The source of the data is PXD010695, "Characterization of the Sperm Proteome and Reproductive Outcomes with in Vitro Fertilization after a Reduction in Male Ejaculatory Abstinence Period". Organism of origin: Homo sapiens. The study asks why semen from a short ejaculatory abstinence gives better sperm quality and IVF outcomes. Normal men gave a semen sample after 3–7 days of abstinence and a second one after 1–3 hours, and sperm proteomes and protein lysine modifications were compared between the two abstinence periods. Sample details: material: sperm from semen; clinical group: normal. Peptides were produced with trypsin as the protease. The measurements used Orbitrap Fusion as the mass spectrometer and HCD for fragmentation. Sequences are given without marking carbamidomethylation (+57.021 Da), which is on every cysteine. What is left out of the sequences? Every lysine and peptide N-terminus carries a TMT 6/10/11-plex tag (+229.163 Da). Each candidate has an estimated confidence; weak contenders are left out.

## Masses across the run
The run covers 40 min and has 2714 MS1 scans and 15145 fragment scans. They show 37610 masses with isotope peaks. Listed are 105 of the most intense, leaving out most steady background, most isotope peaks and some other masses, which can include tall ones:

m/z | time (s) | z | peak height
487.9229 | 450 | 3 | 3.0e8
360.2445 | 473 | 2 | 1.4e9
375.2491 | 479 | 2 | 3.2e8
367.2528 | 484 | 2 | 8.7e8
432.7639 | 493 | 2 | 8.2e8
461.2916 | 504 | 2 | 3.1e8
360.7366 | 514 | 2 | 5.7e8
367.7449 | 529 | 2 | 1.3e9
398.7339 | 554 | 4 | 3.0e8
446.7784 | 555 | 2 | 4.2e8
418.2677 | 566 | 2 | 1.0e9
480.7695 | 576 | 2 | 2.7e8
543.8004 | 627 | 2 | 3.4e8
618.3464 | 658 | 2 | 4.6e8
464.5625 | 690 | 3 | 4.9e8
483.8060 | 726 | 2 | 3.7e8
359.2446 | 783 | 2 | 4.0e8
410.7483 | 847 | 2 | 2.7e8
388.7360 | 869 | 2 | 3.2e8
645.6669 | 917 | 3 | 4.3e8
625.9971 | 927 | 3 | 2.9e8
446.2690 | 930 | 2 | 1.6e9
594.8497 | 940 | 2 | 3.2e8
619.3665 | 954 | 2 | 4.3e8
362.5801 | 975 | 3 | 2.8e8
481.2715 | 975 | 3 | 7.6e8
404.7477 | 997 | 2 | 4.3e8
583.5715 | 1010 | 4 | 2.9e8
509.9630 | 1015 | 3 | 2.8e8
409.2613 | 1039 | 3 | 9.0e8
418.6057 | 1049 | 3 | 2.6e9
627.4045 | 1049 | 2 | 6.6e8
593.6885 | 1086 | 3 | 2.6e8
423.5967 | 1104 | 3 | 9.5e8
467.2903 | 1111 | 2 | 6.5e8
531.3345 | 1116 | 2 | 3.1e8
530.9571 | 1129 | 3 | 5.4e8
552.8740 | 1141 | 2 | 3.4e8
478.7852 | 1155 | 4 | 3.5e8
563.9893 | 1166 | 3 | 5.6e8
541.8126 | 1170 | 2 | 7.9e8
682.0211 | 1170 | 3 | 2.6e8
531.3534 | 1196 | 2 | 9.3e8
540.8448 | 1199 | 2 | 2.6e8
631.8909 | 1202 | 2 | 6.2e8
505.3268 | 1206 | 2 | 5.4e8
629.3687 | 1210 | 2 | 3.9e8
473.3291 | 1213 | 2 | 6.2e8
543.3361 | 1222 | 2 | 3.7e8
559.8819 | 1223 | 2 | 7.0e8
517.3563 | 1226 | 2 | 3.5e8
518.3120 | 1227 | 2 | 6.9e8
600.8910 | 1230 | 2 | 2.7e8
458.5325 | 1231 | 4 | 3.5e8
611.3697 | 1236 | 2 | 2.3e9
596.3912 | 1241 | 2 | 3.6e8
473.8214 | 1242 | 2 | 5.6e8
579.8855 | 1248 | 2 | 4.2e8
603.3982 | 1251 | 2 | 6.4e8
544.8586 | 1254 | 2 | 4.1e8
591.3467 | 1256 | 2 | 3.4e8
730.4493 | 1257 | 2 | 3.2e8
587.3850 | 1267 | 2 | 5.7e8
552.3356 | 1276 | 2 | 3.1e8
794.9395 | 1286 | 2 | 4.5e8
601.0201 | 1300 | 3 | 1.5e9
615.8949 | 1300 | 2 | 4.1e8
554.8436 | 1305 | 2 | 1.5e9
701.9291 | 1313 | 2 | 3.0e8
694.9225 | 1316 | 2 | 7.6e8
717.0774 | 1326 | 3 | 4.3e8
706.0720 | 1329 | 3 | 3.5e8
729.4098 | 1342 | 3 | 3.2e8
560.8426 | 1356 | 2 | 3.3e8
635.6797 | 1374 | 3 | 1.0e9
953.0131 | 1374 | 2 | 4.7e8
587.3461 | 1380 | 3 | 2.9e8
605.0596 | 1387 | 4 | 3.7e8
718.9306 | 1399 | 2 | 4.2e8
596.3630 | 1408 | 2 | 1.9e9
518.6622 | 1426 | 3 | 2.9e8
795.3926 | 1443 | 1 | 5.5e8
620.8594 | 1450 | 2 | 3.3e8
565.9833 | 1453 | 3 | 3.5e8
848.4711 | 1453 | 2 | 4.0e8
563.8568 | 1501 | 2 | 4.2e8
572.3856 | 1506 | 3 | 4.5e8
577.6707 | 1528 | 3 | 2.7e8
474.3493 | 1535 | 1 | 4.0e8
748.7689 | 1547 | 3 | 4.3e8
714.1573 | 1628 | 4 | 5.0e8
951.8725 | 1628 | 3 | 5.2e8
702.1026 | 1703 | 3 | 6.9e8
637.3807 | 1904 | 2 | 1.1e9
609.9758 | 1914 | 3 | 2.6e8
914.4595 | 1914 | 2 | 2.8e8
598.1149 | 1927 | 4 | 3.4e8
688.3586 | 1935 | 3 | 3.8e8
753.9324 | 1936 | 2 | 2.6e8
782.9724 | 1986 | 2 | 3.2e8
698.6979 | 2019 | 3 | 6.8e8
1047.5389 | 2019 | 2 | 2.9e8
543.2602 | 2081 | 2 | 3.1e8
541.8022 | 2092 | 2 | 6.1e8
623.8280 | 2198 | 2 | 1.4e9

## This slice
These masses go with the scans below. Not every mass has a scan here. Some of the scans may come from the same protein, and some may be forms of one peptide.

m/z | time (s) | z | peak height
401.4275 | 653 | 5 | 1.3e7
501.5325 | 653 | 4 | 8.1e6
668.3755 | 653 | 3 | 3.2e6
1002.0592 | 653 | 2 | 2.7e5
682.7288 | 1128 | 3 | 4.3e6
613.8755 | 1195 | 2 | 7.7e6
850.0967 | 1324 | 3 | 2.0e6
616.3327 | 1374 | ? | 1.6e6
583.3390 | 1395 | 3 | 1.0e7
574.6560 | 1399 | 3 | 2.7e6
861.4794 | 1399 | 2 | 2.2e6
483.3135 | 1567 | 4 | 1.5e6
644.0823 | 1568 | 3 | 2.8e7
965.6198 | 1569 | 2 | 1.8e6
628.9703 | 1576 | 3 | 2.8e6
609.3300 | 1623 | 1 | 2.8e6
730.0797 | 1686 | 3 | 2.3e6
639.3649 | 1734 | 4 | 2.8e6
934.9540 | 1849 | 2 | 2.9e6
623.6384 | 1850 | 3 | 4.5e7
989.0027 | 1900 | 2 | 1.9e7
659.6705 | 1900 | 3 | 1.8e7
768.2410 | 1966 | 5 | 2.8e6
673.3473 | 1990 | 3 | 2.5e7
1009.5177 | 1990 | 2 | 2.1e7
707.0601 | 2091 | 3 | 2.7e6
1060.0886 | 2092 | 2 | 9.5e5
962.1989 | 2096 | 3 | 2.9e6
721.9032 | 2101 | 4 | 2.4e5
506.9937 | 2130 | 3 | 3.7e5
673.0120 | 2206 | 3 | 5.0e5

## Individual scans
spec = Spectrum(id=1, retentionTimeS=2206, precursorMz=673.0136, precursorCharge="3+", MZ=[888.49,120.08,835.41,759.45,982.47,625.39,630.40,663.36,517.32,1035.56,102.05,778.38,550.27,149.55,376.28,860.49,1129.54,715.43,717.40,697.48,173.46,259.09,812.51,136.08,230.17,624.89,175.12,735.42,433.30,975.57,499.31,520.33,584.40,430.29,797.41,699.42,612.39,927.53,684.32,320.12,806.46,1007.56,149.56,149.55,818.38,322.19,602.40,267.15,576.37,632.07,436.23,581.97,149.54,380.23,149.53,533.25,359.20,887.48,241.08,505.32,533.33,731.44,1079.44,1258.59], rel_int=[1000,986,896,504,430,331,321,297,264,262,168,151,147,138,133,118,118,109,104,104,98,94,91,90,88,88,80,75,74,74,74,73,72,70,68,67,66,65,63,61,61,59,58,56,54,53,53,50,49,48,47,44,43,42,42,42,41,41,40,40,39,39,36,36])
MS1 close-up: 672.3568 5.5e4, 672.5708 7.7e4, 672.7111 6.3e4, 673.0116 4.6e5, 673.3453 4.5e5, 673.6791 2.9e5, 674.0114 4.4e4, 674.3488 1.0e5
Ions assigned: 175.12 y1 +R, 322.19 y2 +F, 436.23 y3 +N, 550.27 y4 +N, 663.36 y5 +L, 778.38 y6 +D, 835.41 y7 +G, 982.47 y8 +F, 1129.54 y9 +F, 1258.59 y10 +E, 430.29 b2 +TV, 517.32 b3 +S, 630.40 b4 +I, 759.45 b5 +E, 888.49 b6 +E, 1035.56 b7 +F, 533.25 y4-NH3, 818.38 y7-NH3, 499.31 b3-H2O, 612.39 b4-H2O, 860.49 a6, 1007.56 a7, 241.08 internal EE-H2O, 259.09 internal EE, 320.12 internal FGD, 102.05 imm(E), 120.08 imm(F), 230.17 whole tag
Proposed peptide: TVSIEEFFGDLNNFR
How sure: 0.99
Protein: Protein diaphanous homolog 2 (DIAPH2, O60879)

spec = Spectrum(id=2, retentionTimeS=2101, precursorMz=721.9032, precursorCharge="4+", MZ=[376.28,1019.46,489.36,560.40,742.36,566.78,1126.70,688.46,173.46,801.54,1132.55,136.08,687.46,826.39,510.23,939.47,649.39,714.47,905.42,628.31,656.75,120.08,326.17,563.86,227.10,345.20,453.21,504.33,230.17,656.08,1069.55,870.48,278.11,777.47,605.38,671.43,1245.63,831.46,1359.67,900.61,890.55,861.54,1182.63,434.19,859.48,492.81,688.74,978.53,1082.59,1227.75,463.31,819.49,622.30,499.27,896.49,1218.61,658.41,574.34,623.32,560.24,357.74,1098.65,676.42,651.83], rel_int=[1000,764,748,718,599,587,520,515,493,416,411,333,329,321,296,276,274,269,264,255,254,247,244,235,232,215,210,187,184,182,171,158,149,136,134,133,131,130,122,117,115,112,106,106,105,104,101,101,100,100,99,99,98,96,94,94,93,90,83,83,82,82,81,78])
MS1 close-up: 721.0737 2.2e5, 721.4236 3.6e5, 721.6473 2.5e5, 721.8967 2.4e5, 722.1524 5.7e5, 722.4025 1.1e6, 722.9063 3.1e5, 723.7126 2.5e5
Ions assigned: 376.28 y1 +K, 489.36 y2 +L, 560.40 y3 +A, 688.46 y4 +Q, 801.54 y5 +L, 900.61 y6 +V, 1126.70 y8 +PE, 563.86 y8²⁺, 1227.75 y9 +T, 345.20 b1 +D, 499.27 b3 +PG, 628.31 b4 +E, 742.36 b5 +N, 905.42 b6 +Y, 1019.46 b7 +N, 1132.55 b8 +L, 1245.63 b9 +L, 1359.67 b11 +GG, 671.43 y4-NH3, 227.10 internal PE, 278.11 internal NY, 326.17 internal PEV, 136.08 imm(Y), 230.17 whole tag
Proposed peptide: DPGENYNLLGGVAGATPEVLQALK
How sure: 0.99
Protein: Arylsulfatase A (ARSA, P15289)

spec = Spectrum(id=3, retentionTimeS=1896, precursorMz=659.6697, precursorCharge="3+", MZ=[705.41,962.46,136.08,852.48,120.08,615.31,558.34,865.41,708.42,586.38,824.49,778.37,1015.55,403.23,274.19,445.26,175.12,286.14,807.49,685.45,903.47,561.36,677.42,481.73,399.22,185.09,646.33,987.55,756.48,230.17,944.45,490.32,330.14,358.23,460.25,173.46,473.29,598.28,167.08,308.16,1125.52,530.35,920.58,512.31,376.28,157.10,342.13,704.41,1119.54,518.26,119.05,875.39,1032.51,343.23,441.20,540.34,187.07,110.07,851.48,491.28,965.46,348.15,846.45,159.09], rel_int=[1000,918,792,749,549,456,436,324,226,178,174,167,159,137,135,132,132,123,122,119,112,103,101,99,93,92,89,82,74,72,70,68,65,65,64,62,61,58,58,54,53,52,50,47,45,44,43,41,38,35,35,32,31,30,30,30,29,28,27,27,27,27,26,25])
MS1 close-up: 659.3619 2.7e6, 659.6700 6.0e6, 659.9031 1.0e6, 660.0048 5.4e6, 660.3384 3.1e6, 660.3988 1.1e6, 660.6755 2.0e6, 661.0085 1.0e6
Ions assigned: 175.12 y1 +R, 274.19 y2 +V, 403.23 y3 +E, 518.26 y4 +D, 615.31 y5 +P, 308.16 y5²⁺, 778.37 y6 +Y, 865.41 y7 +S, 962.46 y8 +P, 481.73 y8²⁺, 1125.52 y9 +Y, 358.23 b1 +Q, 445.26 b2 +S, 558.34 b3 +L, 705.41 b4 +F, 852.48 b5 +F, 1015.55 b6 +Y, 598.28 y5-NH3, 944.45 y8-H2O, 540.34 b3-H2O, 530.35 a3, 677.42 a4, 824.49 a5, 987.55 a6, 157.10 internal PS-CO, 167.08 internal PS-H2O, 185.09 internal PS, 330.14 internal YPS-H2O, 342.13 internal PDE, 348.15 internal YPS, 441.20 internal PDEV, 120.08 imm(F), 136.08 imm(Y), 230.17 whole tag
Proposed peptide: QSLFFYPSYPDEVR
How sure: 0.99
Protein: Arylsulfatase A (ARSA, P15289)
Probable second peptide in the scan: AATIVATSEGSLWGLDR (3+, m/z 659.36): 460.25 y4, 473.29 b3, 586.38 b4, 646.33 y5, 685.45 b5, 756.48 b6, 846.45 y7, 903.47 y8, 1032.51 y9, 1119.54 y10

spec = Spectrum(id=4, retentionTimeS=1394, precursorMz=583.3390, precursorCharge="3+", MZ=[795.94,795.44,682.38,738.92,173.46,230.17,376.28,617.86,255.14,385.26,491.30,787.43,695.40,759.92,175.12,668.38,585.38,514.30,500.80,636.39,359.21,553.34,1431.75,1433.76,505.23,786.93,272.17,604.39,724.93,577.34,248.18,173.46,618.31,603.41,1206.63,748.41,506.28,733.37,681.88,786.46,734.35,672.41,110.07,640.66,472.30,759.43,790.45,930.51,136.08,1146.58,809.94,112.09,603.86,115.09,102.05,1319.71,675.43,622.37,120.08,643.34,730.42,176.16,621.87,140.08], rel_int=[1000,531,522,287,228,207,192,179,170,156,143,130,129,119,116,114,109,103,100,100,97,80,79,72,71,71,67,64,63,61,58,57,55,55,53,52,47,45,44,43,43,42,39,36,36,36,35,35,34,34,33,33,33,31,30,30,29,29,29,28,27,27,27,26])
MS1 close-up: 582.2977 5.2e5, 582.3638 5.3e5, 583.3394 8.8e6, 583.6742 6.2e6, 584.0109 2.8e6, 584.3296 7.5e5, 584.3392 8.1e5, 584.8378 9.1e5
Ions assigned: 175.12 y1 +R, 272.17 y2 +P, 385.26 y3 +L, 514.30 y4 +E, 643.34 y5 +E, 500.80 y6²⁺ +K, 621.87 y8²⁺ +LE, 695.40 y9²⁺ +F, 359.21 b1 +E, 506.28 b2 +F, 748.41 b4 +LE, 553.34 b5²⁺ +K, 617.86 b6²⁺ +E, 682.38 b7²⁺ +E, 738.92 b8²⁺ +L, 255.14 y2-NH3, 577.34 prec-H2O³⁺, 102.05 imm(E), 112.09 imm(R-NH3), 120.08 imm(F), 230.17 whole tag, 622.37 y8²⁺ 13C
Proposed peptide: EFLEKEELPR
How sure: 0.99
Protein: Sorting nexin-1 (SNX1, Q13596)

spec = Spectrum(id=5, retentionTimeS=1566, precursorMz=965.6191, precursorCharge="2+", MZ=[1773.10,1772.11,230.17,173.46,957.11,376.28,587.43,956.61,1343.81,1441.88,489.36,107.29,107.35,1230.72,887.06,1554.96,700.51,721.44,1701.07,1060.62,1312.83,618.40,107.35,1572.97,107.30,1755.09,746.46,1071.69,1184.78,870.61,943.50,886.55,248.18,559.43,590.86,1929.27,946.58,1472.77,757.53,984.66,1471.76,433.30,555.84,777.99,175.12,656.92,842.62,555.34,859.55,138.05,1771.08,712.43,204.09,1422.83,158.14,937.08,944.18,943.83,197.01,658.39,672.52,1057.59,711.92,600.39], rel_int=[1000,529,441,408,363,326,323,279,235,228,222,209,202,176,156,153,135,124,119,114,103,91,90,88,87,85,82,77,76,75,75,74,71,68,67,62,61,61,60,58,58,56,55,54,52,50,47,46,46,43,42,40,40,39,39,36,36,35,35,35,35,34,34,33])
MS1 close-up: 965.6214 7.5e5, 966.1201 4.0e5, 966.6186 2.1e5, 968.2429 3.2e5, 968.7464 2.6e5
Ions assigned: 376.28 y1 +K, 489.36 y2 +L, 618.40 y3 +E, 746.46 y4 +Q, 859.55 y5 +L, 946.58 y6 +S, 1060.62 y7 +N, 1230.72 y9 +GI, 1343.81 y10 +L, 587.43 b1 +K, 700.51 b2 +L, 757.53 b3 +G, 870.61 b4 +I, 984.66 b5 +N, 1071.69 b6 +S, 1184.78 b7 +L, 1312.83 b8 +Q, 656.92 b8²⁺, 1441.88 b9 +E, 721.44 b9²⁺, 1554.96 b10 +L, 777.99 b10²⁺, 600.39 y3-H2O, 559.43 a1, 672.52 a2, 842.62 a4, 956.61 prec-H2O²⁺, 957.11 prec-NH3²⁺, 230.17 whole tag
Proposed peptide: KLGINSLQELK
How sure: 0.99
Protein: Tumor protein D52 (TPD52, P55327)

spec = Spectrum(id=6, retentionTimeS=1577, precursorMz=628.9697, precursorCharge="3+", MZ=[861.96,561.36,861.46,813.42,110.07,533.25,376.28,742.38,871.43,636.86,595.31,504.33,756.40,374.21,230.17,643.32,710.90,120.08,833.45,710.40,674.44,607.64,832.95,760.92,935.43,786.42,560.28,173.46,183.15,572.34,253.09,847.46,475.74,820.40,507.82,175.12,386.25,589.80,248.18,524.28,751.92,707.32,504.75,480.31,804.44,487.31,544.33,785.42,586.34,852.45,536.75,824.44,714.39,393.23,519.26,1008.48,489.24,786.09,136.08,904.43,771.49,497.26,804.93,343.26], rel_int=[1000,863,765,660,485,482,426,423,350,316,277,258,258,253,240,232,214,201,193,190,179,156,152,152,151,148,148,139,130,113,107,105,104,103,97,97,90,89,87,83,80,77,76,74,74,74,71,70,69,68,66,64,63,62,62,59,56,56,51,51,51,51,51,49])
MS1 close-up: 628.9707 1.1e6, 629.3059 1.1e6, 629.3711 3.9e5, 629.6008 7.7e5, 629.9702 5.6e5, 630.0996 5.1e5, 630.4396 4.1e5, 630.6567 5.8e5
Ions assigned: 175.12 y1 +R, 374.21 y3 +AQ, 489.24 y4 +D, 560.28 y5 +A, 707.32 y6 +M[Oxidation], 820.40 y7 +L, 935.43 y8 +D, 536.75 y9²⁺ +H, 393.23 b1 +Y, 524.28 b2 +M, 595.31 b3 +A, 742.38 b4 +F, 813.42 b5 +A, 475.74 b6²⁺ +H, 533.25 b7²⁺ +D, 589.80 b8²⁺ +L, 643.32 y6-CH4SO, 756.40 y7-CH4SO, 871.43 y8-CH4SO, 1008.48 y9-CH4SO, 504.75 y9-CH4SO²⁺, 714.39 a4, 785.42 a5, 607.64 prec-CH4SO³⁺, 110.07 imm(H), 120.08 imm(F), 136.08 imm(Y), 230.17 whole tag
Proposed peptide: YMAFAHDLM[Oxidation]ADAQR
How sure: 0.99
Protein: Arylsulfatase A (ARSA, P15289)

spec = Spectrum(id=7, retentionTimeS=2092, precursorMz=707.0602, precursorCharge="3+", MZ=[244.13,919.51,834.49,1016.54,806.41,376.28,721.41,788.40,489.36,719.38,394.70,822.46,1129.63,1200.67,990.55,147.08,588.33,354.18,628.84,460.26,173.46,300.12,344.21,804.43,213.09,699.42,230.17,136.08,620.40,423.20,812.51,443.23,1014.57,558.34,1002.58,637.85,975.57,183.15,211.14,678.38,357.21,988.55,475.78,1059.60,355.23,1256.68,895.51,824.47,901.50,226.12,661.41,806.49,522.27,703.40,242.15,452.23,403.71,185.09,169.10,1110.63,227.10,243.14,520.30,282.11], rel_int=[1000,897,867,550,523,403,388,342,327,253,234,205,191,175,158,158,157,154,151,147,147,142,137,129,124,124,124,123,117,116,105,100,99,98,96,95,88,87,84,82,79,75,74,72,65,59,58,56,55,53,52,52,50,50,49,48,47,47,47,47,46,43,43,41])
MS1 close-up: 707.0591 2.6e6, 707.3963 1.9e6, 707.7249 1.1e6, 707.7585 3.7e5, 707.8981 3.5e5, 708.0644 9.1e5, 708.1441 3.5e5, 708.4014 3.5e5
Ions assigned: 376.28 y1 +K, 489.36 y2 +L, 620.40 y3 +M, 822.46 y5 +DS, 919.51 y6 +P, 460.26 y6²⁺, 990.55 y7 +A, 344.21 b1 +N, 588.33 b3 +PF, 719.38 b4 +M, 806.41 b5 +S, 1016.54 b7 +PL, 1129.63 b8 +L, 1200.67 b9 +A, 901.50 y6-H2O, 788.40 b5-H2O, 988.55 a7, 169.10 internal AP, 183.15 internal PL-CO, 185.09 internal SP, 211.14 internal PL, 213.09 internal PD, 282.11 internal PDS-H2O, 300.12 internal PDS, 230.17 whole tag
Proposed peptide: NPFMSPLLAPDSMLK
How sure: 0.99
Protein: Hormone-sensitive lipase (LIPE, Q05469)

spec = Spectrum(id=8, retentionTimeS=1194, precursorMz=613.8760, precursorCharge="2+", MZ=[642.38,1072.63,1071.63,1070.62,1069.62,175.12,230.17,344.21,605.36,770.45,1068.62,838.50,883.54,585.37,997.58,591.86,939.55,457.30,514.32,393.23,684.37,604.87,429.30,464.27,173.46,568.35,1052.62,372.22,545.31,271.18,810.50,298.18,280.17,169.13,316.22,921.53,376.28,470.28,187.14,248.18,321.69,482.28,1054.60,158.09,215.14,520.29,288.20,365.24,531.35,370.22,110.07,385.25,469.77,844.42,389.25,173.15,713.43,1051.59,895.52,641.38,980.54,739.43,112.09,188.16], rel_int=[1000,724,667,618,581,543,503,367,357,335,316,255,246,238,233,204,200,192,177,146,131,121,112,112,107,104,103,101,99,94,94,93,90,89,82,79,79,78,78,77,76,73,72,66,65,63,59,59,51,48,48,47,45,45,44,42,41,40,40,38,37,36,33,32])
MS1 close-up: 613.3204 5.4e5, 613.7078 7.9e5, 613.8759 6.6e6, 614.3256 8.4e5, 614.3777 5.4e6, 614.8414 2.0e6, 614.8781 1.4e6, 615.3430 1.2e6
Ions assigned: 175.12 y1 +R, 288.20 y2 +L, 389.25 y3 +T, 585.37 y5 +PV, 713.43 y6 +Q, 770.45 y7 +G, 883.54 y8 +L, 344.21 b1 +N, 457.30 b2 +L, 514.32 b3 +G, 642.38 b4 +Q, 739.43 b5 +P, 838.50 b6 +V, 939.55 b7 +T, 1052.62 b8 +L, 158.09 y1-NH3, 271.18 y2-NH3, 372.22 y3-NH3, 568.35 y5-NH3, 921.53 b7-H2O, 316.22 a1, 429.30 a2, 810.50 a6, 604.87 prec-H2O²⁺, 605.36 prec-NH3²⁺, 187.14 internal TL-CO, 215.14 internal TL, 280.17 internal PVT-H2O, 298.18 internal PVT, 112.09 imm(R-NH3), 230.17 whole tag
Proposed peptide: NLGQPVTLR
How sure: 0.99
Protein: Hormone-sensitive lipase (LIPE, Q05469)
Probable second peptide in the scan: LSDPSDLPR (2+, m/z 614.84): 385.25 y3, 545.31 b3, 684.37 y6, 844.42 b6

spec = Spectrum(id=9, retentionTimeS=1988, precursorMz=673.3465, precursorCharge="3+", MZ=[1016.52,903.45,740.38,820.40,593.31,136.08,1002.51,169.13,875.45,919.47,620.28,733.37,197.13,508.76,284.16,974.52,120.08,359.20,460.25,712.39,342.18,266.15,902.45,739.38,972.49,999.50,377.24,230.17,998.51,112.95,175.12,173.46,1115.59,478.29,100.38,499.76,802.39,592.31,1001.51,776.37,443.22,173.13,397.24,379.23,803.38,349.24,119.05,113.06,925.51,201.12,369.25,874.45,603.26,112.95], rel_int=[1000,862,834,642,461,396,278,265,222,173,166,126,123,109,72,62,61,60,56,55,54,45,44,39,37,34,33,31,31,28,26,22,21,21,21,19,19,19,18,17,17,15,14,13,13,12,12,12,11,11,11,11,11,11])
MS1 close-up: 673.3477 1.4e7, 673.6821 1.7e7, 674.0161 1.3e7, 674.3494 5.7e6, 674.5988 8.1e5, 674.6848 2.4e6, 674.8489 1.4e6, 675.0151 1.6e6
Ions assigned: 175.12 y1 +R, 359.20 y3 +PS, 460.25 y4 +T, 620.28 y5 +C, 733.37 y6 +L, 820.40 y7 +S, 919.47 y8 +V, 1016.52 y9 +P, 508.76 y9²⁺, 1115.59 y10 +V, 377.24 b1 +F, 478.29 b2 +T, 593.31 b3 +D, 740.38 b4 +F, 903.45 b5 +Y, 1002.51 b6 +V, 342.18 y3-NH3, 443.22 y4-NH3, 603.26 y5-NH3, 802.39 y7-H2O, 902.45 y8-NH3, 998.51 y9-H2O, 999.50 y9-NH3, 499.76 y9-H2O²⁺, 349.24 a1, 712.39 a4, 875.45 a5, 974.52 a6, 169.13 internal VP-CO, 173.13 internal SL-CO, 197.13 internal VP, 201.12 internal SL, 266.15 internal PVS-H2O, 284.16 internal PVS, 397.24 internal PVSL, 120.08 imm(F), 136.08 imm(Y), 230.17 whole tag
Proposed peptide: FTDFYVPVSLCTPSR
How sure: 0.99
Protein: Arylsulfatase A (ARSA, P15289)

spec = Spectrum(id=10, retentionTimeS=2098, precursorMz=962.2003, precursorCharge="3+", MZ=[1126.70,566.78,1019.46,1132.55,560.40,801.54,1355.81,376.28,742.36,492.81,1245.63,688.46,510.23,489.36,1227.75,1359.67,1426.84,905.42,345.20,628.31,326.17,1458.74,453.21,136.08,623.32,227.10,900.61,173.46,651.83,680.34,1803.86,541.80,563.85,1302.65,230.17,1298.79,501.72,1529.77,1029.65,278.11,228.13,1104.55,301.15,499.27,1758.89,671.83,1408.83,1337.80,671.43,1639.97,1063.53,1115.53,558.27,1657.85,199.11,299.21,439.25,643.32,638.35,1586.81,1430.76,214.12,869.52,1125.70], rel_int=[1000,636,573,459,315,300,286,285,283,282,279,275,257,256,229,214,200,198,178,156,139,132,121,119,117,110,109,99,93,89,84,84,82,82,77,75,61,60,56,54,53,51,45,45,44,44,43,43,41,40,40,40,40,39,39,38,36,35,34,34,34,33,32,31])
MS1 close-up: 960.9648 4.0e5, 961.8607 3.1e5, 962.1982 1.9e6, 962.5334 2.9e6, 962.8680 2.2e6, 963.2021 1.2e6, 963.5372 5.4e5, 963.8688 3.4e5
The same neutral mass as scan 2, at another charge and at about the same time. Recurring here: that scan's y2, y3, y4, y5, y6, y8, y8²⁺ and y9.
Ions assigned: 376.28 y1 +K, 489.36 y2 +L, 560.40 y3 +A, 688.46 y4 +Q, 801.54 y5 +L, 900.61 y6 +V, 1029.65 y7 +E, 1126.70 y8 +P, 563.85 y8²⁺, 1227.75 y9 +T, 1298.79 y10 +A, 1355.81 y11 +G, 1426.84 y12 +A, 1639.97 y15 +GGV, 345.20 b1 +D, 499.27 b3 +PG, 628.31 b4 +E, 742.36 b5 +N, 905.42 b6 +Y, 1019.46 b7 +N, 1132.55 b8 +L, 1245.63 b9 +L, 1302.65 b10 +G, 1359.67 b11 +G, 1458.74 b12 +V, 1529.77 b13 +A, 1586.81 b14 +G, 1657.85 b15 +A, 1758.89 b16 +T, 671.43 y4-NH3, 1337.80 y11-H2O, 1408.83 y12-H2O, 1115.53 b8-NH3, 1104.55 a8, 199.11 internal TP, 214.12 internal GGV, 227.10 internal PE, 228.13 internal NL, 278.11 internal NY, 301.15 internal AGAT, 326.17 internal PEV, 439.25 internal PEVL, 638.35 internal PEVLQA, 136.08 imm(Y), 230.17 whole tag
Proposed peptide: DPGENYNLLGGVAGATPEVLQALK
How sure: 0.99
Protein: Arylsulfatase A (ARSA, P15289)

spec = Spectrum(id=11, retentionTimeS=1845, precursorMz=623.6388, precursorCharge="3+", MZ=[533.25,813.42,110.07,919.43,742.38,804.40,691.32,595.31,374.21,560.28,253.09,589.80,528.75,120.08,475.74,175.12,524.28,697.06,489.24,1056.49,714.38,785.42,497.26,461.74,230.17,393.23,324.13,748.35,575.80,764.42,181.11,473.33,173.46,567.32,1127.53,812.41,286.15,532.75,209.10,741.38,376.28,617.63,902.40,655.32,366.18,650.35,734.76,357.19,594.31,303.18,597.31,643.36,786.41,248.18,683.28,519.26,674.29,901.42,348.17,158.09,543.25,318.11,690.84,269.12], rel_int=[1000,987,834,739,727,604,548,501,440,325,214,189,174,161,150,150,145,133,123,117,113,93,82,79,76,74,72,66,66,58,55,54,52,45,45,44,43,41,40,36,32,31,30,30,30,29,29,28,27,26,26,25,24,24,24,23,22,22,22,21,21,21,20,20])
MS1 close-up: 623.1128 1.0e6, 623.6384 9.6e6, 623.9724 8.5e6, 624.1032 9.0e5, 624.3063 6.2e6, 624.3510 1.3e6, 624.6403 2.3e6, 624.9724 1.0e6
Compared with scan 6, the neutral mass is about 15.99 Da lighter. The peaks in common include scan 6's b5, b6²⁺, b7²⁺, b8²⁺, y1, y3, y4 and y5. Shifted by that mass, divided by the ion's charge: scan 6's y6 to 691.32, y7 to 804.40, y8 to 919.43, y9²⁺ to 528.75.
Ions assigned: 175.12 y1 +R, 303.18 y2 +Q, 374.21 y3 +A, 489.24 y4 +D, 560.28 y5 +A, 691.32 y6 +M, 804.40 y7 +L, 919.43 y8 +D, 1056.49 y9 +H, 528.75 y9²⁺, 1127.53 y10 +A, 393.23 b1 +Y, 524.28 b2 +M, 595.31 b3 +A, 742.38 b4 +F, 813.42 b5 +A, 475.74 b6²⁺ +H, 533.25 b7²⁺ +D, 589.80 b8²⁺ +L, 655.32 b9²⁺ +M, 690.84 b10²⁺ +A, 748.35 b11²⁺ +D, 158.09 y1-NH3, 286.15 y2-NH3, 357.19 y3-NH3, 543.25 y5-NH3, 674.29 y6-NH3, 901.42 y8-H2O, 902.40 y8-NH3, 567.32 a3, 714.38 a4, 785.42 a5, 617.63 prec-H2O³⁺, 181.11 internal AH-CO, 209.10 internal AH, 253.09 internal HD, 318.11 internal MAD, 324.13 internal AHD, 366.18 internal HDL, 110.07 imm(H), 120.08 imm(F), 230.17 whole tag
Proposed peptide: YMAFAHDLMADAQR
How sure: 0.99
Protein: Arylsulfatase A (ARSA, P15289)

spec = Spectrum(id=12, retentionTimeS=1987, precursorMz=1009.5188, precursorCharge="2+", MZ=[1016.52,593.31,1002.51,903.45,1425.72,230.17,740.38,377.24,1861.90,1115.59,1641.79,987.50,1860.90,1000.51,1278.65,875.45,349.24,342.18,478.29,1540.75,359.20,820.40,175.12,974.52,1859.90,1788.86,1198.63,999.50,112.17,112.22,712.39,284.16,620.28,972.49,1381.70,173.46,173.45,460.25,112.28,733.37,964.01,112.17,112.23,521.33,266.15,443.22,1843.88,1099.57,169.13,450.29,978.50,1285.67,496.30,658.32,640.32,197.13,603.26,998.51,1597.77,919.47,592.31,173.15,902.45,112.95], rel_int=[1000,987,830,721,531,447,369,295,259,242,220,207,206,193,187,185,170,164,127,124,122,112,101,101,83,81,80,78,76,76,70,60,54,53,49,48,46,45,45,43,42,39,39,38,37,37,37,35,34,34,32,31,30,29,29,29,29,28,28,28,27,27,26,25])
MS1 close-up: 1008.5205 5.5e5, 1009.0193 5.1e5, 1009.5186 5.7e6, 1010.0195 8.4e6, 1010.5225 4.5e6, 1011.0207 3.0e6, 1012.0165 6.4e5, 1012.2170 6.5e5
Same neutral mass as scan 9, in a different charge state and at about the same time. Shared peaks include that scan's y3, y4, y5, y6, y7, y8, y9 and y10.
Ions assigned: 175.12 y1 +R, 359.20 y3 +PS, 460.25 y4 +T, 620.28 y5 +C, 733.37 y6 +L, 820.40 y7 +S, 919.47 y8 +V, 1016.52 y9 +P, 1115.59 y10 +V, 1278.65 y11 +Y, 1425.72 y12 +F, 1540.75 y13 +D, 1641.79 y14 +T, 377.24 b1 +F, 478.29 b2 +T, 593.31 b3 +D, 740.38 b4 +F, 903.45 b5 +Y, 1002.51 b6 +V, 1099.57 b7 +P, 1198.63 b8 +V, 1285.67 b9 +S, 342.18 y3-NH3, 443.22 y4-NH3, 603.26 y5-NH3, 998.51 y9-H2O, 999.50 y9-NH3, 349.24 a1, 450.29 a2, 712.39 a4, 875.45 a5, 974.52 a6, 1000.51 prec-H2O²⁺, 169.13 internal VP-CO, 197.13 internal VP, 266.15 internal PVS-H2O, 284.16 internal PVS, 658.32 internal PVSLCT, 230.17 whole tag
Proposed peptide: FTDFYVPVSLCTPSR
How sure: 0.99
Protein: Arylsulfatase A (ARSA, P15289)

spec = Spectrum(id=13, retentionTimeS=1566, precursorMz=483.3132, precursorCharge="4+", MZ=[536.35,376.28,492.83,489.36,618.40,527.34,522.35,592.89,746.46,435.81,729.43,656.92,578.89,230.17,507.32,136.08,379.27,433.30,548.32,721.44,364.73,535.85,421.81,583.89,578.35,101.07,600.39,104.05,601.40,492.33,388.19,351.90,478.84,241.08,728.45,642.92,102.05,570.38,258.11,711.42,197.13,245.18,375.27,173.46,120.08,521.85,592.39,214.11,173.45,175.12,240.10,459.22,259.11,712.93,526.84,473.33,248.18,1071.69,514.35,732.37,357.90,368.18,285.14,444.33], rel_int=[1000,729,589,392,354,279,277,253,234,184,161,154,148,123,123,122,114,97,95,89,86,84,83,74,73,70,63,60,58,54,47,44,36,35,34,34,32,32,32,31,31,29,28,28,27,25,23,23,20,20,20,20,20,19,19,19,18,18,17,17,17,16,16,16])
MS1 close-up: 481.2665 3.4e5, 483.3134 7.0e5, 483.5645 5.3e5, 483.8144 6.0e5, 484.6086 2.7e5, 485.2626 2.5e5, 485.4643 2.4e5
Same neutral mass as scan 5, in a different charge state and at about the same time. Shared peaks include scan 5's b6, b8²⁺, b9²⁺, y1, y2, y3 and y4.
Ions assigned: 376.28 y1 +K, 489.36 y2 +L, 245.18 y2²⁺, 618.40 y3 +E, 746.46 y4 +Q, 379.27 b3²⁺ +KLG, 435.81 b4²⁺ +I, 492.83 b5²⁺ +N, 1071.69 b6 +S, 536.35 b6²⁺, 592.89 b7²⁺ +L, 656.92 b8²⁺ +Q, 721.44 b9²⁺ +E, 600.39 y3-H2O, 728.45 y4-H2O, 729.43 y4-NH3, 364.73 y4-H2O²⁺, 578.35 y8-H2O²⁺, 527.34 b6-H2O²⁺, 583.89 b7-H2O²⁺, 712.93 b9-NH3²⁺, 240.10 internal QE-H2O, 258.11 internal QE, 101.07 imm(Q), 102.05 imm(E), 230.17 whole tag
Proposed peptide: KLGINSLQELK
How sure: 0.99
Protein: Tumor protein D52 (TPD52, P55327)

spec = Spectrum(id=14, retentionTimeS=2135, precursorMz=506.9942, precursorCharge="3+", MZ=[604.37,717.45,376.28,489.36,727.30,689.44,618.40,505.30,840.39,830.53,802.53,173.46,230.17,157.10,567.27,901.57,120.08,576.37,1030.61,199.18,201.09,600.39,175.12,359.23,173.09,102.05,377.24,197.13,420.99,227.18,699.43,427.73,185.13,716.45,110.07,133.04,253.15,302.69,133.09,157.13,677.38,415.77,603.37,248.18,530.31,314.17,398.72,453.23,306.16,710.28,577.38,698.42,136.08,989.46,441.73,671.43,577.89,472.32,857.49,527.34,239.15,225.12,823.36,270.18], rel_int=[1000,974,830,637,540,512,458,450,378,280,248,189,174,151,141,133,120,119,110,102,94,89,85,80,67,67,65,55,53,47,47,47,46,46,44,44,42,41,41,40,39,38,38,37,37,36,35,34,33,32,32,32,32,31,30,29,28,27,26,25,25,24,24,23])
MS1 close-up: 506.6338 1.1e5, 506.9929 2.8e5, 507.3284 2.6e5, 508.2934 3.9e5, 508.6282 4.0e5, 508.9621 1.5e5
Ions assigned: 376.28 y1 +K, 489.36 y2 +L, 618.40 y3 +E, 689.44 y4 +A, 802.53 y5 +L, 377.24 b1 +F, 505.30 b2 +Q, 604.37 b3 +V, 717.45 b4 +L, 830.53 b5 +L, 901.57 b6 +A, 1030.61 b7 +E, 600.39 y3-H2O, 671.43 y4-H2O, 576.37 a3, 157.13 internal LA-CO, 173.09 internal AE-CO, 185.13 internal LA, 199.18 internal LL-CO, 201.09 internal AE, 227.18 internal LL, 314.17 internal LAE, 102.05 imm(E), 120.08 imm(F), 230.17 whole tag
Proposed peptide: FQVLLAELK
How sure: 0.99
Protein: COMM domain-containing protein 4 (COMMD4, Q9H0A8)

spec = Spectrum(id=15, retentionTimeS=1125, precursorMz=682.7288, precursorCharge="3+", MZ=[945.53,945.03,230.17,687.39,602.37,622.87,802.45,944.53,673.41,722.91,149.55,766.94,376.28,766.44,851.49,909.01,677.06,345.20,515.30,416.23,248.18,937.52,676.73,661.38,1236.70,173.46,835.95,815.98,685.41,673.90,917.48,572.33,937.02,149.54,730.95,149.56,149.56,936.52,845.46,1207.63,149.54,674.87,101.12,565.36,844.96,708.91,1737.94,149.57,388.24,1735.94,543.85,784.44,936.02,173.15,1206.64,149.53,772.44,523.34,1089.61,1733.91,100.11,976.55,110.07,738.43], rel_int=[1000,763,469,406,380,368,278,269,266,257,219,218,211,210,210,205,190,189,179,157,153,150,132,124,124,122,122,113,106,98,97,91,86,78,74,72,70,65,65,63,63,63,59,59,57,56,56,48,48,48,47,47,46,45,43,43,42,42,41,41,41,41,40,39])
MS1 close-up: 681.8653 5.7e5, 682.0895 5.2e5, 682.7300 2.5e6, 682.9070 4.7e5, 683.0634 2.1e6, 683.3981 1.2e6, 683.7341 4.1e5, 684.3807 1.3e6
Ions assigned: 376.28 y1 +K, 602.37 y3 +PE, 673.41 y4 +A, 802.45 y5 +E, 917.48 y6 +D, 766.44 y10²⁺, 815.98 y11²⁺ +V, 851.49 y12²⁺ +A, 345.20 b1 +D, 416.23 b2 +A, 515.30 b3 +V, 572.33 b4 +G, 685.41 b5 +L, 772.44 b6 +S, 565.36 b7²⁺ +K, 622.87 b8²⁺ +D, 687.39 b9²⁺ +E, 722.91 b10²⁺ +A, 835.95 b12²⁺ +PE, 784.44 y5-H2O, 388.24 a2, 676.73 prec-H2O³⁺, 230.17 whole tag, 677.06 prec-H2O³⁺ 13C, 766.94 y10²⁺ 13C
Proposed peptide: DAVGLSKDEAPEK
How sure: 0.99
Protein: Glutamate-rich protein 3 (ERICH3, Q5RHP9)

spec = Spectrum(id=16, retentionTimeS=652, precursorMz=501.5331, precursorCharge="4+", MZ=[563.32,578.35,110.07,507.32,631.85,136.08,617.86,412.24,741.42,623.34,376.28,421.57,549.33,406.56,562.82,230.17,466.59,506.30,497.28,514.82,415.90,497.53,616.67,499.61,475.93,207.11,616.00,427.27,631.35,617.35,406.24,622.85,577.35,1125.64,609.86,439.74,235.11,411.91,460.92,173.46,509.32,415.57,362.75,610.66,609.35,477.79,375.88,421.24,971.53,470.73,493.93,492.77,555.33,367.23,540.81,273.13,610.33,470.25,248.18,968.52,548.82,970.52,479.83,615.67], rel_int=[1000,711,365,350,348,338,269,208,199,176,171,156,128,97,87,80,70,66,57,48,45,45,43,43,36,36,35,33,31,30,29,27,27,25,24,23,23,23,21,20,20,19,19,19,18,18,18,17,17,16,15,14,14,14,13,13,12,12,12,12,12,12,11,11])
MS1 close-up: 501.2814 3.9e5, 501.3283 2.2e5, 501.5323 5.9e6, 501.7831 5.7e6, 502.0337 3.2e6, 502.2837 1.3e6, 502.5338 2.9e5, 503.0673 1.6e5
Ions assigned: 376.28 y1 +K, 507.32 y2 +M, 578.35 y3 +A, 741.42 y4 +Y, 439.74 y5²⁺ +H, 367.23 b1 +H, 362.75 b2²⁺ +K, 427.27 b3²⁺ +E, 477.79 b4²⁺ +T, 506.30 b5²⁺ +G, 1125.64 b6 +N, 563.32 b6²⁺, 375.88 b6³⁺, 631.85 b7²⁺ +H, 421.57 b7³⁺, 475.93 b8³⁺ +Y, 499.61 b9³⁺ +A, 622.85 b7-H2O²⁺, 623.34 b7-NH3²⁺, 497.28 prec-NH3⁴⁺, 207.11 internal YA-CO, 235.11 internal YA, 110.07 imm(H), 136.08 imm(Y), 230.17 whole tag, 497.53 prec-NH3⁴⁺ 13C
Proposed peptide: HKETGNHYAMK
How sure: 0.99
Protein: cAMP-dependent protein kinase catalytic subunit alpha (PRKACA, P17612)

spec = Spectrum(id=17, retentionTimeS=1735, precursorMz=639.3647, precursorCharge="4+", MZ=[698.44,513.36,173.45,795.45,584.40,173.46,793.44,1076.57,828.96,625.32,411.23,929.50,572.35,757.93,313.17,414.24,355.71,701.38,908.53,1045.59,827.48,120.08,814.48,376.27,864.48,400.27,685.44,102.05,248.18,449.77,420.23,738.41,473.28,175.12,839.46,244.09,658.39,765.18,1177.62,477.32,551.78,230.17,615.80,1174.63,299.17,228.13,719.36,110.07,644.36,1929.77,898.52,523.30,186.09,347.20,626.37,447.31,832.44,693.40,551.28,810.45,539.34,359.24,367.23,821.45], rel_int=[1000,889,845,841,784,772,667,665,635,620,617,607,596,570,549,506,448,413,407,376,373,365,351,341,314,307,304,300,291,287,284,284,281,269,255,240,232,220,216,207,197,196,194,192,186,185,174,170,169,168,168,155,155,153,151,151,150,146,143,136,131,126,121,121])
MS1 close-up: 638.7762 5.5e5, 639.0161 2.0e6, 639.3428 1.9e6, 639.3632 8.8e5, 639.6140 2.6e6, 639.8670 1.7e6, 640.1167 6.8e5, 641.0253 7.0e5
Ions assigned: 175.12 y1 +R, 359.24 y3 +AL, 658.39 y6 +EVA, 795.45 y7 +H, 908.53 y8 +L, 1045.59 y9 +H, 523.30 y9²⁺, 1174.63 y10 +E, 644.36 y11²⁺ +L, 701.38 y12²⁺ +N, 757.93 y13²⁺ +L, 793.44 y14²⁺ +A, 828.96 y15²⁺ +A, 864.48 y16²⁺ +A, 400.27 b2 +AV, 513.36 b3 +L, 584.40 b4 +A, 698.44 b5 +N, 827.48 b6 +E, 898.52 b7 +A, 810.45 b6-NH3, 186.09 internal AN, 228.13 internal LN, 244.09 internal NE, 299.17 internal LAN, 102.05 imm(E), 110.07 imm(H), 230.17 whole tag
Proposed peptide: AVLANEAAALNLEHLHEVAALR
How sure: 0.99
Protein: Glutamate-rich protein 3 (ERICH3, Q5RHP9)

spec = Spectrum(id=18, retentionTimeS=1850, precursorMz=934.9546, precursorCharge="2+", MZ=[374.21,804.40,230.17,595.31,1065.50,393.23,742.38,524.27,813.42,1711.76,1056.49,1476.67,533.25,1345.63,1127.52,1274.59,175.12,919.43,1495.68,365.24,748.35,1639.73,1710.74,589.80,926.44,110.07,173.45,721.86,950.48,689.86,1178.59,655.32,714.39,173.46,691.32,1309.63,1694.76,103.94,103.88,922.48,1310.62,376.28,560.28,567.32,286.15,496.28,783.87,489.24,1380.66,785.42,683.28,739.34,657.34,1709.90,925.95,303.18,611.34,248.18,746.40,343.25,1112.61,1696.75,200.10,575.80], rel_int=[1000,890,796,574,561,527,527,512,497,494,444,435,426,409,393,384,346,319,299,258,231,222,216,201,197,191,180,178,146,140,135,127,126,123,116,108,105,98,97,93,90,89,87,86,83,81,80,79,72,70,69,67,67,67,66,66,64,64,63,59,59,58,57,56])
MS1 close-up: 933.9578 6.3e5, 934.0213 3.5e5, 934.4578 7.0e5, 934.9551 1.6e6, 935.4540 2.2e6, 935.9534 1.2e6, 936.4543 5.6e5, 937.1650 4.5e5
The same neutral mass as scan 11, at another charge and at about the same time. Shared peaks include that scan's y3, y4, y5, y6, y7, y8, y9 and y10.
Ions assigned: 175.12 y1 +R, 303.18 y2 +Q, 374.21 y3 +A, 489.24 y4 +D, 560.28 y5 +A, 691.32 y6 +M, 804.40 y7 +L, 919.43 y8 +D, 1056.49 y9 +H, 1127.52 y10 +A, 1274.59 y11 +F, 1345.63 y12 +A, 1476.67 y13 +M, 393.23 b1 +Y, 524.27 b2 +M, 595.31 b3 +A, 742.38 b4 +F, 813.42 b5 +A, 950.48 b6 +H, 1065.50 b7 +D, 533.25 b7²⁺, 1178.59 b8 +L, 589.80 b8²⁺, 1309.63 b9 +M, 655.32 b9²⁺, 1380.66 b10 +A, 1495.68 b11 +D, 748.35 b11²⁺, 783.87 b12²⁺ +A, 286.15 y2-NH3, 739.34 b11-H2O²⁺, 365.24 a1, 496.28 a2, 567.32 a3, 714.39 a4, 785.42 a5, 922.48 a6, 925.95 prec-H2O²⁺, 926.44 prec-NH3²⁺, 200.10 internal AQ, 110.07 imm(H), 230.17 whole tag
Proposed peptide: YMAFAHDLMADAQR
How sure: 0.99
Protein: Arylsulfatase A (ARSA, P15289)

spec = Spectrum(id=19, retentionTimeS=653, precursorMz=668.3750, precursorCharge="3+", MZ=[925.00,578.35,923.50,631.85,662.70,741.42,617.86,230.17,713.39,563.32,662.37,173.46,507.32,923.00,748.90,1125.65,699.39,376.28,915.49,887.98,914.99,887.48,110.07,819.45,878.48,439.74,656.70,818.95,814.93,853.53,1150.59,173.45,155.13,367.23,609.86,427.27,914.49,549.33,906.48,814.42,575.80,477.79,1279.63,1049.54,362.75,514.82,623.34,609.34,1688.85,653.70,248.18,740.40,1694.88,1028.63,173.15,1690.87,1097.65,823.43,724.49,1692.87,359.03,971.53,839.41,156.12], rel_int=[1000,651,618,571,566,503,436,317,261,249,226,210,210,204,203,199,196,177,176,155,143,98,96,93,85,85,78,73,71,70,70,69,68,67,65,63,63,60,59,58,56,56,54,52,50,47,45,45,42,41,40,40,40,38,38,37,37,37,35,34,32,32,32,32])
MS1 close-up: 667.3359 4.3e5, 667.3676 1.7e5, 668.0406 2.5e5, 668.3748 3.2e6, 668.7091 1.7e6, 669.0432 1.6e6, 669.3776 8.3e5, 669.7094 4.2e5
Same neutral mass as scan 16, at another charge and at about the same time. The peaks in common include scan 16's b6, b6²⁺, b7²⁺, y1, y2, y3, y4 and y5²⁺.
Ions assigned: 376.28 y1 +K, 507.32 y2 +M, 578.35 y3 +A, 741.42 y4 +Y, 878.48 y5 +H, 439.74 y5²⁺, 1049.54 y7 +GN, 1150.59 y8 +T, 575.80 y8²⁺, 1279.63 y9 +E, 818.95 y10²⁺ +K, 367.23 b1 +H, 724.49 b2 +K, 362.75 b2²⁺, 853.53 b3 +E, 427.27 b3²⁺, 477.79 b4²⁺ +T, 1125.65 b6 +GN, 563.32 b6²⁺, 631.85 b7²⁺ +H, 713.39 b8²⁺ +Y, 748.90 b9²⁺ +A, 814.42 b10²⁺ +M, 623.34 b7-NH3²⁺, 1097.65 a6, 662.37 prec-H2O³⁺, 662.70 prec-NH3³⁺, 110.07 imm(H), 230.17 whole tag, 814.93 b10²⁺ 13C, 819.45 y10²⁺ 13C
Proposed peptide: HKETGNHYAMK
How sure: 0.99
Protein: cAMP-dependent protein kinase catalytic subunit alpha (PRKACA, P17612)

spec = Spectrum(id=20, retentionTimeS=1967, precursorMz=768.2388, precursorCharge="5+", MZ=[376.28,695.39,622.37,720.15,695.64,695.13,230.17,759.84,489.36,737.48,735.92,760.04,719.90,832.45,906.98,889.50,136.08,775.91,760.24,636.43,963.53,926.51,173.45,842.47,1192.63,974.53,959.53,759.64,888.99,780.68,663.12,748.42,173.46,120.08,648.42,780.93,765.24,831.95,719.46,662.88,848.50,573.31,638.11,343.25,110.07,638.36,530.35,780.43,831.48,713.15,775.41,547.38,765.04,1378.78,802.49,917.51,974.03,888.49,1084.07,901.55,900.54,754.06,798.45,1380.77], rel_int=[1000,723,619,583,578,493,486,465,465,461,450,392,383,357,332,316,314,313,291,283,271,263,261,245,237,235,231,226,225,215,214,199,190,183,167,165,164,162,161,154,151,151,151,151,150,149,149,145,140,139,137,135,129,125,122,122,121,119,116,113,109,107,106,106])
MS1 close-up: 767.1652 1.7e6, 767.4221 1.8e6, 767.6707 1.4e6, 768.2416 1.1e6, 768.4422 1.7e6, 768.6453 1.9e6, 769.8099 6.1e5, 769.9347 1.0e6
Ions assigned: none made
Proposed peptide: no confident match

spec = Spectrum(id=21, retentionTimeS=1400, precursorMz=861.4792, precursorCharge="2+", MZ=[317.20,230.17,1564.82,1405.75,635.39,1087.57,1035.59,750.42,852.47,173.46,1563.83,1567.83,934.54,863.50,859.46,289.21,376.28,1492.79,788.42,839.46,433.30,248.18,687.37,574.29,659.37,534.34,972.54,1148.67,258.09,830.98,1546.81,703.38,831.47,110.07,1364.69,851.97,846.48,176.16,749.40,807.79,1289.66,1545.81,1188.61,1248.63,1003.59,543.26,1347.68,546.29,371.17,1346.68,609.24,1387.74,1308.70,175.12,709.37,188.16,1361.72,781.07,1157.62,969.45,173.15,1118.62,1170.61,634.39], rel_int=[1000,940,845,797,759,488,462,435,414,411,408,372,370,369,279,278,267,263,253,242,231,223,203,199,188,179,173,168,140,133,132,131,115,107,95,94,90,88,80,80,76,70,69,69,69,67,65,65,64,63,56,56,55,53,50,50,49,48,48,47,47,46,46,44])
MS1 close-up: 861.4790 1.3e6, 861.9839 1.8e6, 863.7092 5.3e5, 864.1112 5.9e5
Ions assigned: 376.28 y1 +K, 433.30 y2 +G, 534.34 y3 +T, 635.39 y4 +T, 750.42 y5 +D, 863.50 y6 +L, 934.54 y7 +A, 1035.59 y8 +T, 1148.67 y9 +L, 1308.70 y10 +C, 1405.75 y11 +P, 703.38 y11²⁺, 317.20 b1 +S, 574.29 b3 +PC, 687.37 b4 +L, 788.42 b5 +T, 859.46 b6 +A, 972.54 b7 +L, 1087.57 b8 +D, 1188.61 b9 +T, 1289.66 b10 +T, 1346.68 b11 +G, 846.48 y6-NH3, 1387.74 y11-H2O, 1170.61 b9-H2O, 289.21 a1, 546.29 a3, 659.37 a4, 831.47 a6, 852.47 prec-H2O²⁺, 258.09 internal PC, 371.17 internal PCL, 543.26 internal PCLTA, 230.17 whole tag, 1347.68 b11 13C
Proposed peptide: SPCLTALDTTGK
How sure: 0.99
Protein: Disco-interacting protein 2 homolog A (DIP2A, Q14689)

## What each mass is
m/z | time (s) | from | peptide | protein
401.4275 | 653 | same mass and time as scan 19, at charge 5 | HKETGNHYAMK | PRKACA
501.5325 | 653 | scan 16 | HKETGNHYAMK | PRKACA
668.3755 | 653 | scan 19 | HKETGNHYAMK | PRKACA
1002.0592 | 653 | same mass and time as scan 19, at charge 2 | HKETGNHYAMK | PRKACA
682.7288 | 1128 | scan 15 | DAVGLSKDEAPEK | ERICH3
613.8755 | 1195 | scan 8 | NLGQPVTLR | LIPE
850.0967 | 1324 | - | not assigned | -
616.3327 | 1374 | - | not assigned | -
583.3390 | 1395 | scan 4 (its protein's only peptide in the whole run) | EFLEKEELPR | SNX1 (rests on one peptide)
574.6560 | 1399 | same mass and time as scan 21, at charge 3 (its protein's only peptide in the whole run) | SPCLTALDTTGK | DIP2A (rests on one peptide)
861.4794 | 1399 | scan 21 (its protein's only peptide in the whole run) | SPCLTALDTTGK | DIP2A (rests on one peptide)
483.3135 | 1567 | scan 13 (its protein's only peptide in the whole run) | KLGINSLQELK | TPD52 (rests on one peptide)
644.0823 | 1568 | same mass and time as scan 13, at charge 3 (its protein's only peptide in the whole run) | KLGINSLQELK | TPD52 (rests on one peptide)
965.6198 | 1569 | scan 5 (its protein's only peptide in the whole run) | KLGINSLQELK | TPD52 (rests on one peptide)
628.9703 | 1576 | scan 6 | YMAFAHDLM[Oxidation]ADAQR | ARSA
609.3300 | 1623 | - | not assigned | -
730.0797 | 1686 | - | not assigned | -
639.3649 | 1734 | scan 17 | AVLANEAAALNLEHLHEVAALR | ERICH3
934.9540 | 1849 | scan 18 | YMAFAHDLMADAQR | ARSA
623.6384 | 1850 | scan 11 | YMAFAHDLMADAQR | ARSA
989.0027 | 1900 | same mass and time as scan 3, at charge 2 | QSLFFYPSYPDEVR | ARSA
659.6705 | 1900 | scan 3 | QSLFFYPSYPDEVR | ARSA
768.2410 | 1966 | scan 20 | not assigned | -
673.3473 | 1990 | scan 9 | FTDFYVPVSLCTPSR | ARSA
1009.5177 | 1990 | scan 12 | FTDFYVPVSLCTPSR | ARSA
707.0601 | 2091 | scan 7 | NPFMSPLLAPDSMLK | LIPE
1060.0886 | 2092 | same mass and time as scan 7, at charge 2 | NPFMSPLLAPDSMLK | LIPE
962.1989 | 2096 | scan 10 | DPGENYNLLGGVAGATPEVLQALK | ARSA
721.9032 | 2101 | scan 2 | DPGENYNLLGGVAGATPEVLQALK | ARSA
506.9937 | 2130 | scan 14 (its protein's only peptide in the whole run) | FQVLLAELK | COMMD4 (rests on one peptide)
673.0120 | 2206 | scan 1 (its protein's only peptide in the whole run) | TVSIEEFFGDLNNFR | DIAPH2 (rests on one peptide)

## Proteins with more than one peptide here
- Scans 2, 3, 6, 9, 10, 11, 12 and 18: 4 peptides of Arylsulfatase A (ARSA, P15289). These scans cover residues 59-73, 201-214, 371-384 and 434-457 of its 507 residues.
- Scans 7 and 8: 2 peptides of Hormone-sensitive lipase (LIPE, Q05469). These scans cover residues 967-981 and 1009-1017 of its 1076 residues.
- Scans 15 and 17: 2 peptides of Glutamate-rich protein 3 (ERICH3, Q5RHP9). These scans cover residues 866-878 and 902-923 of its 1530 residues.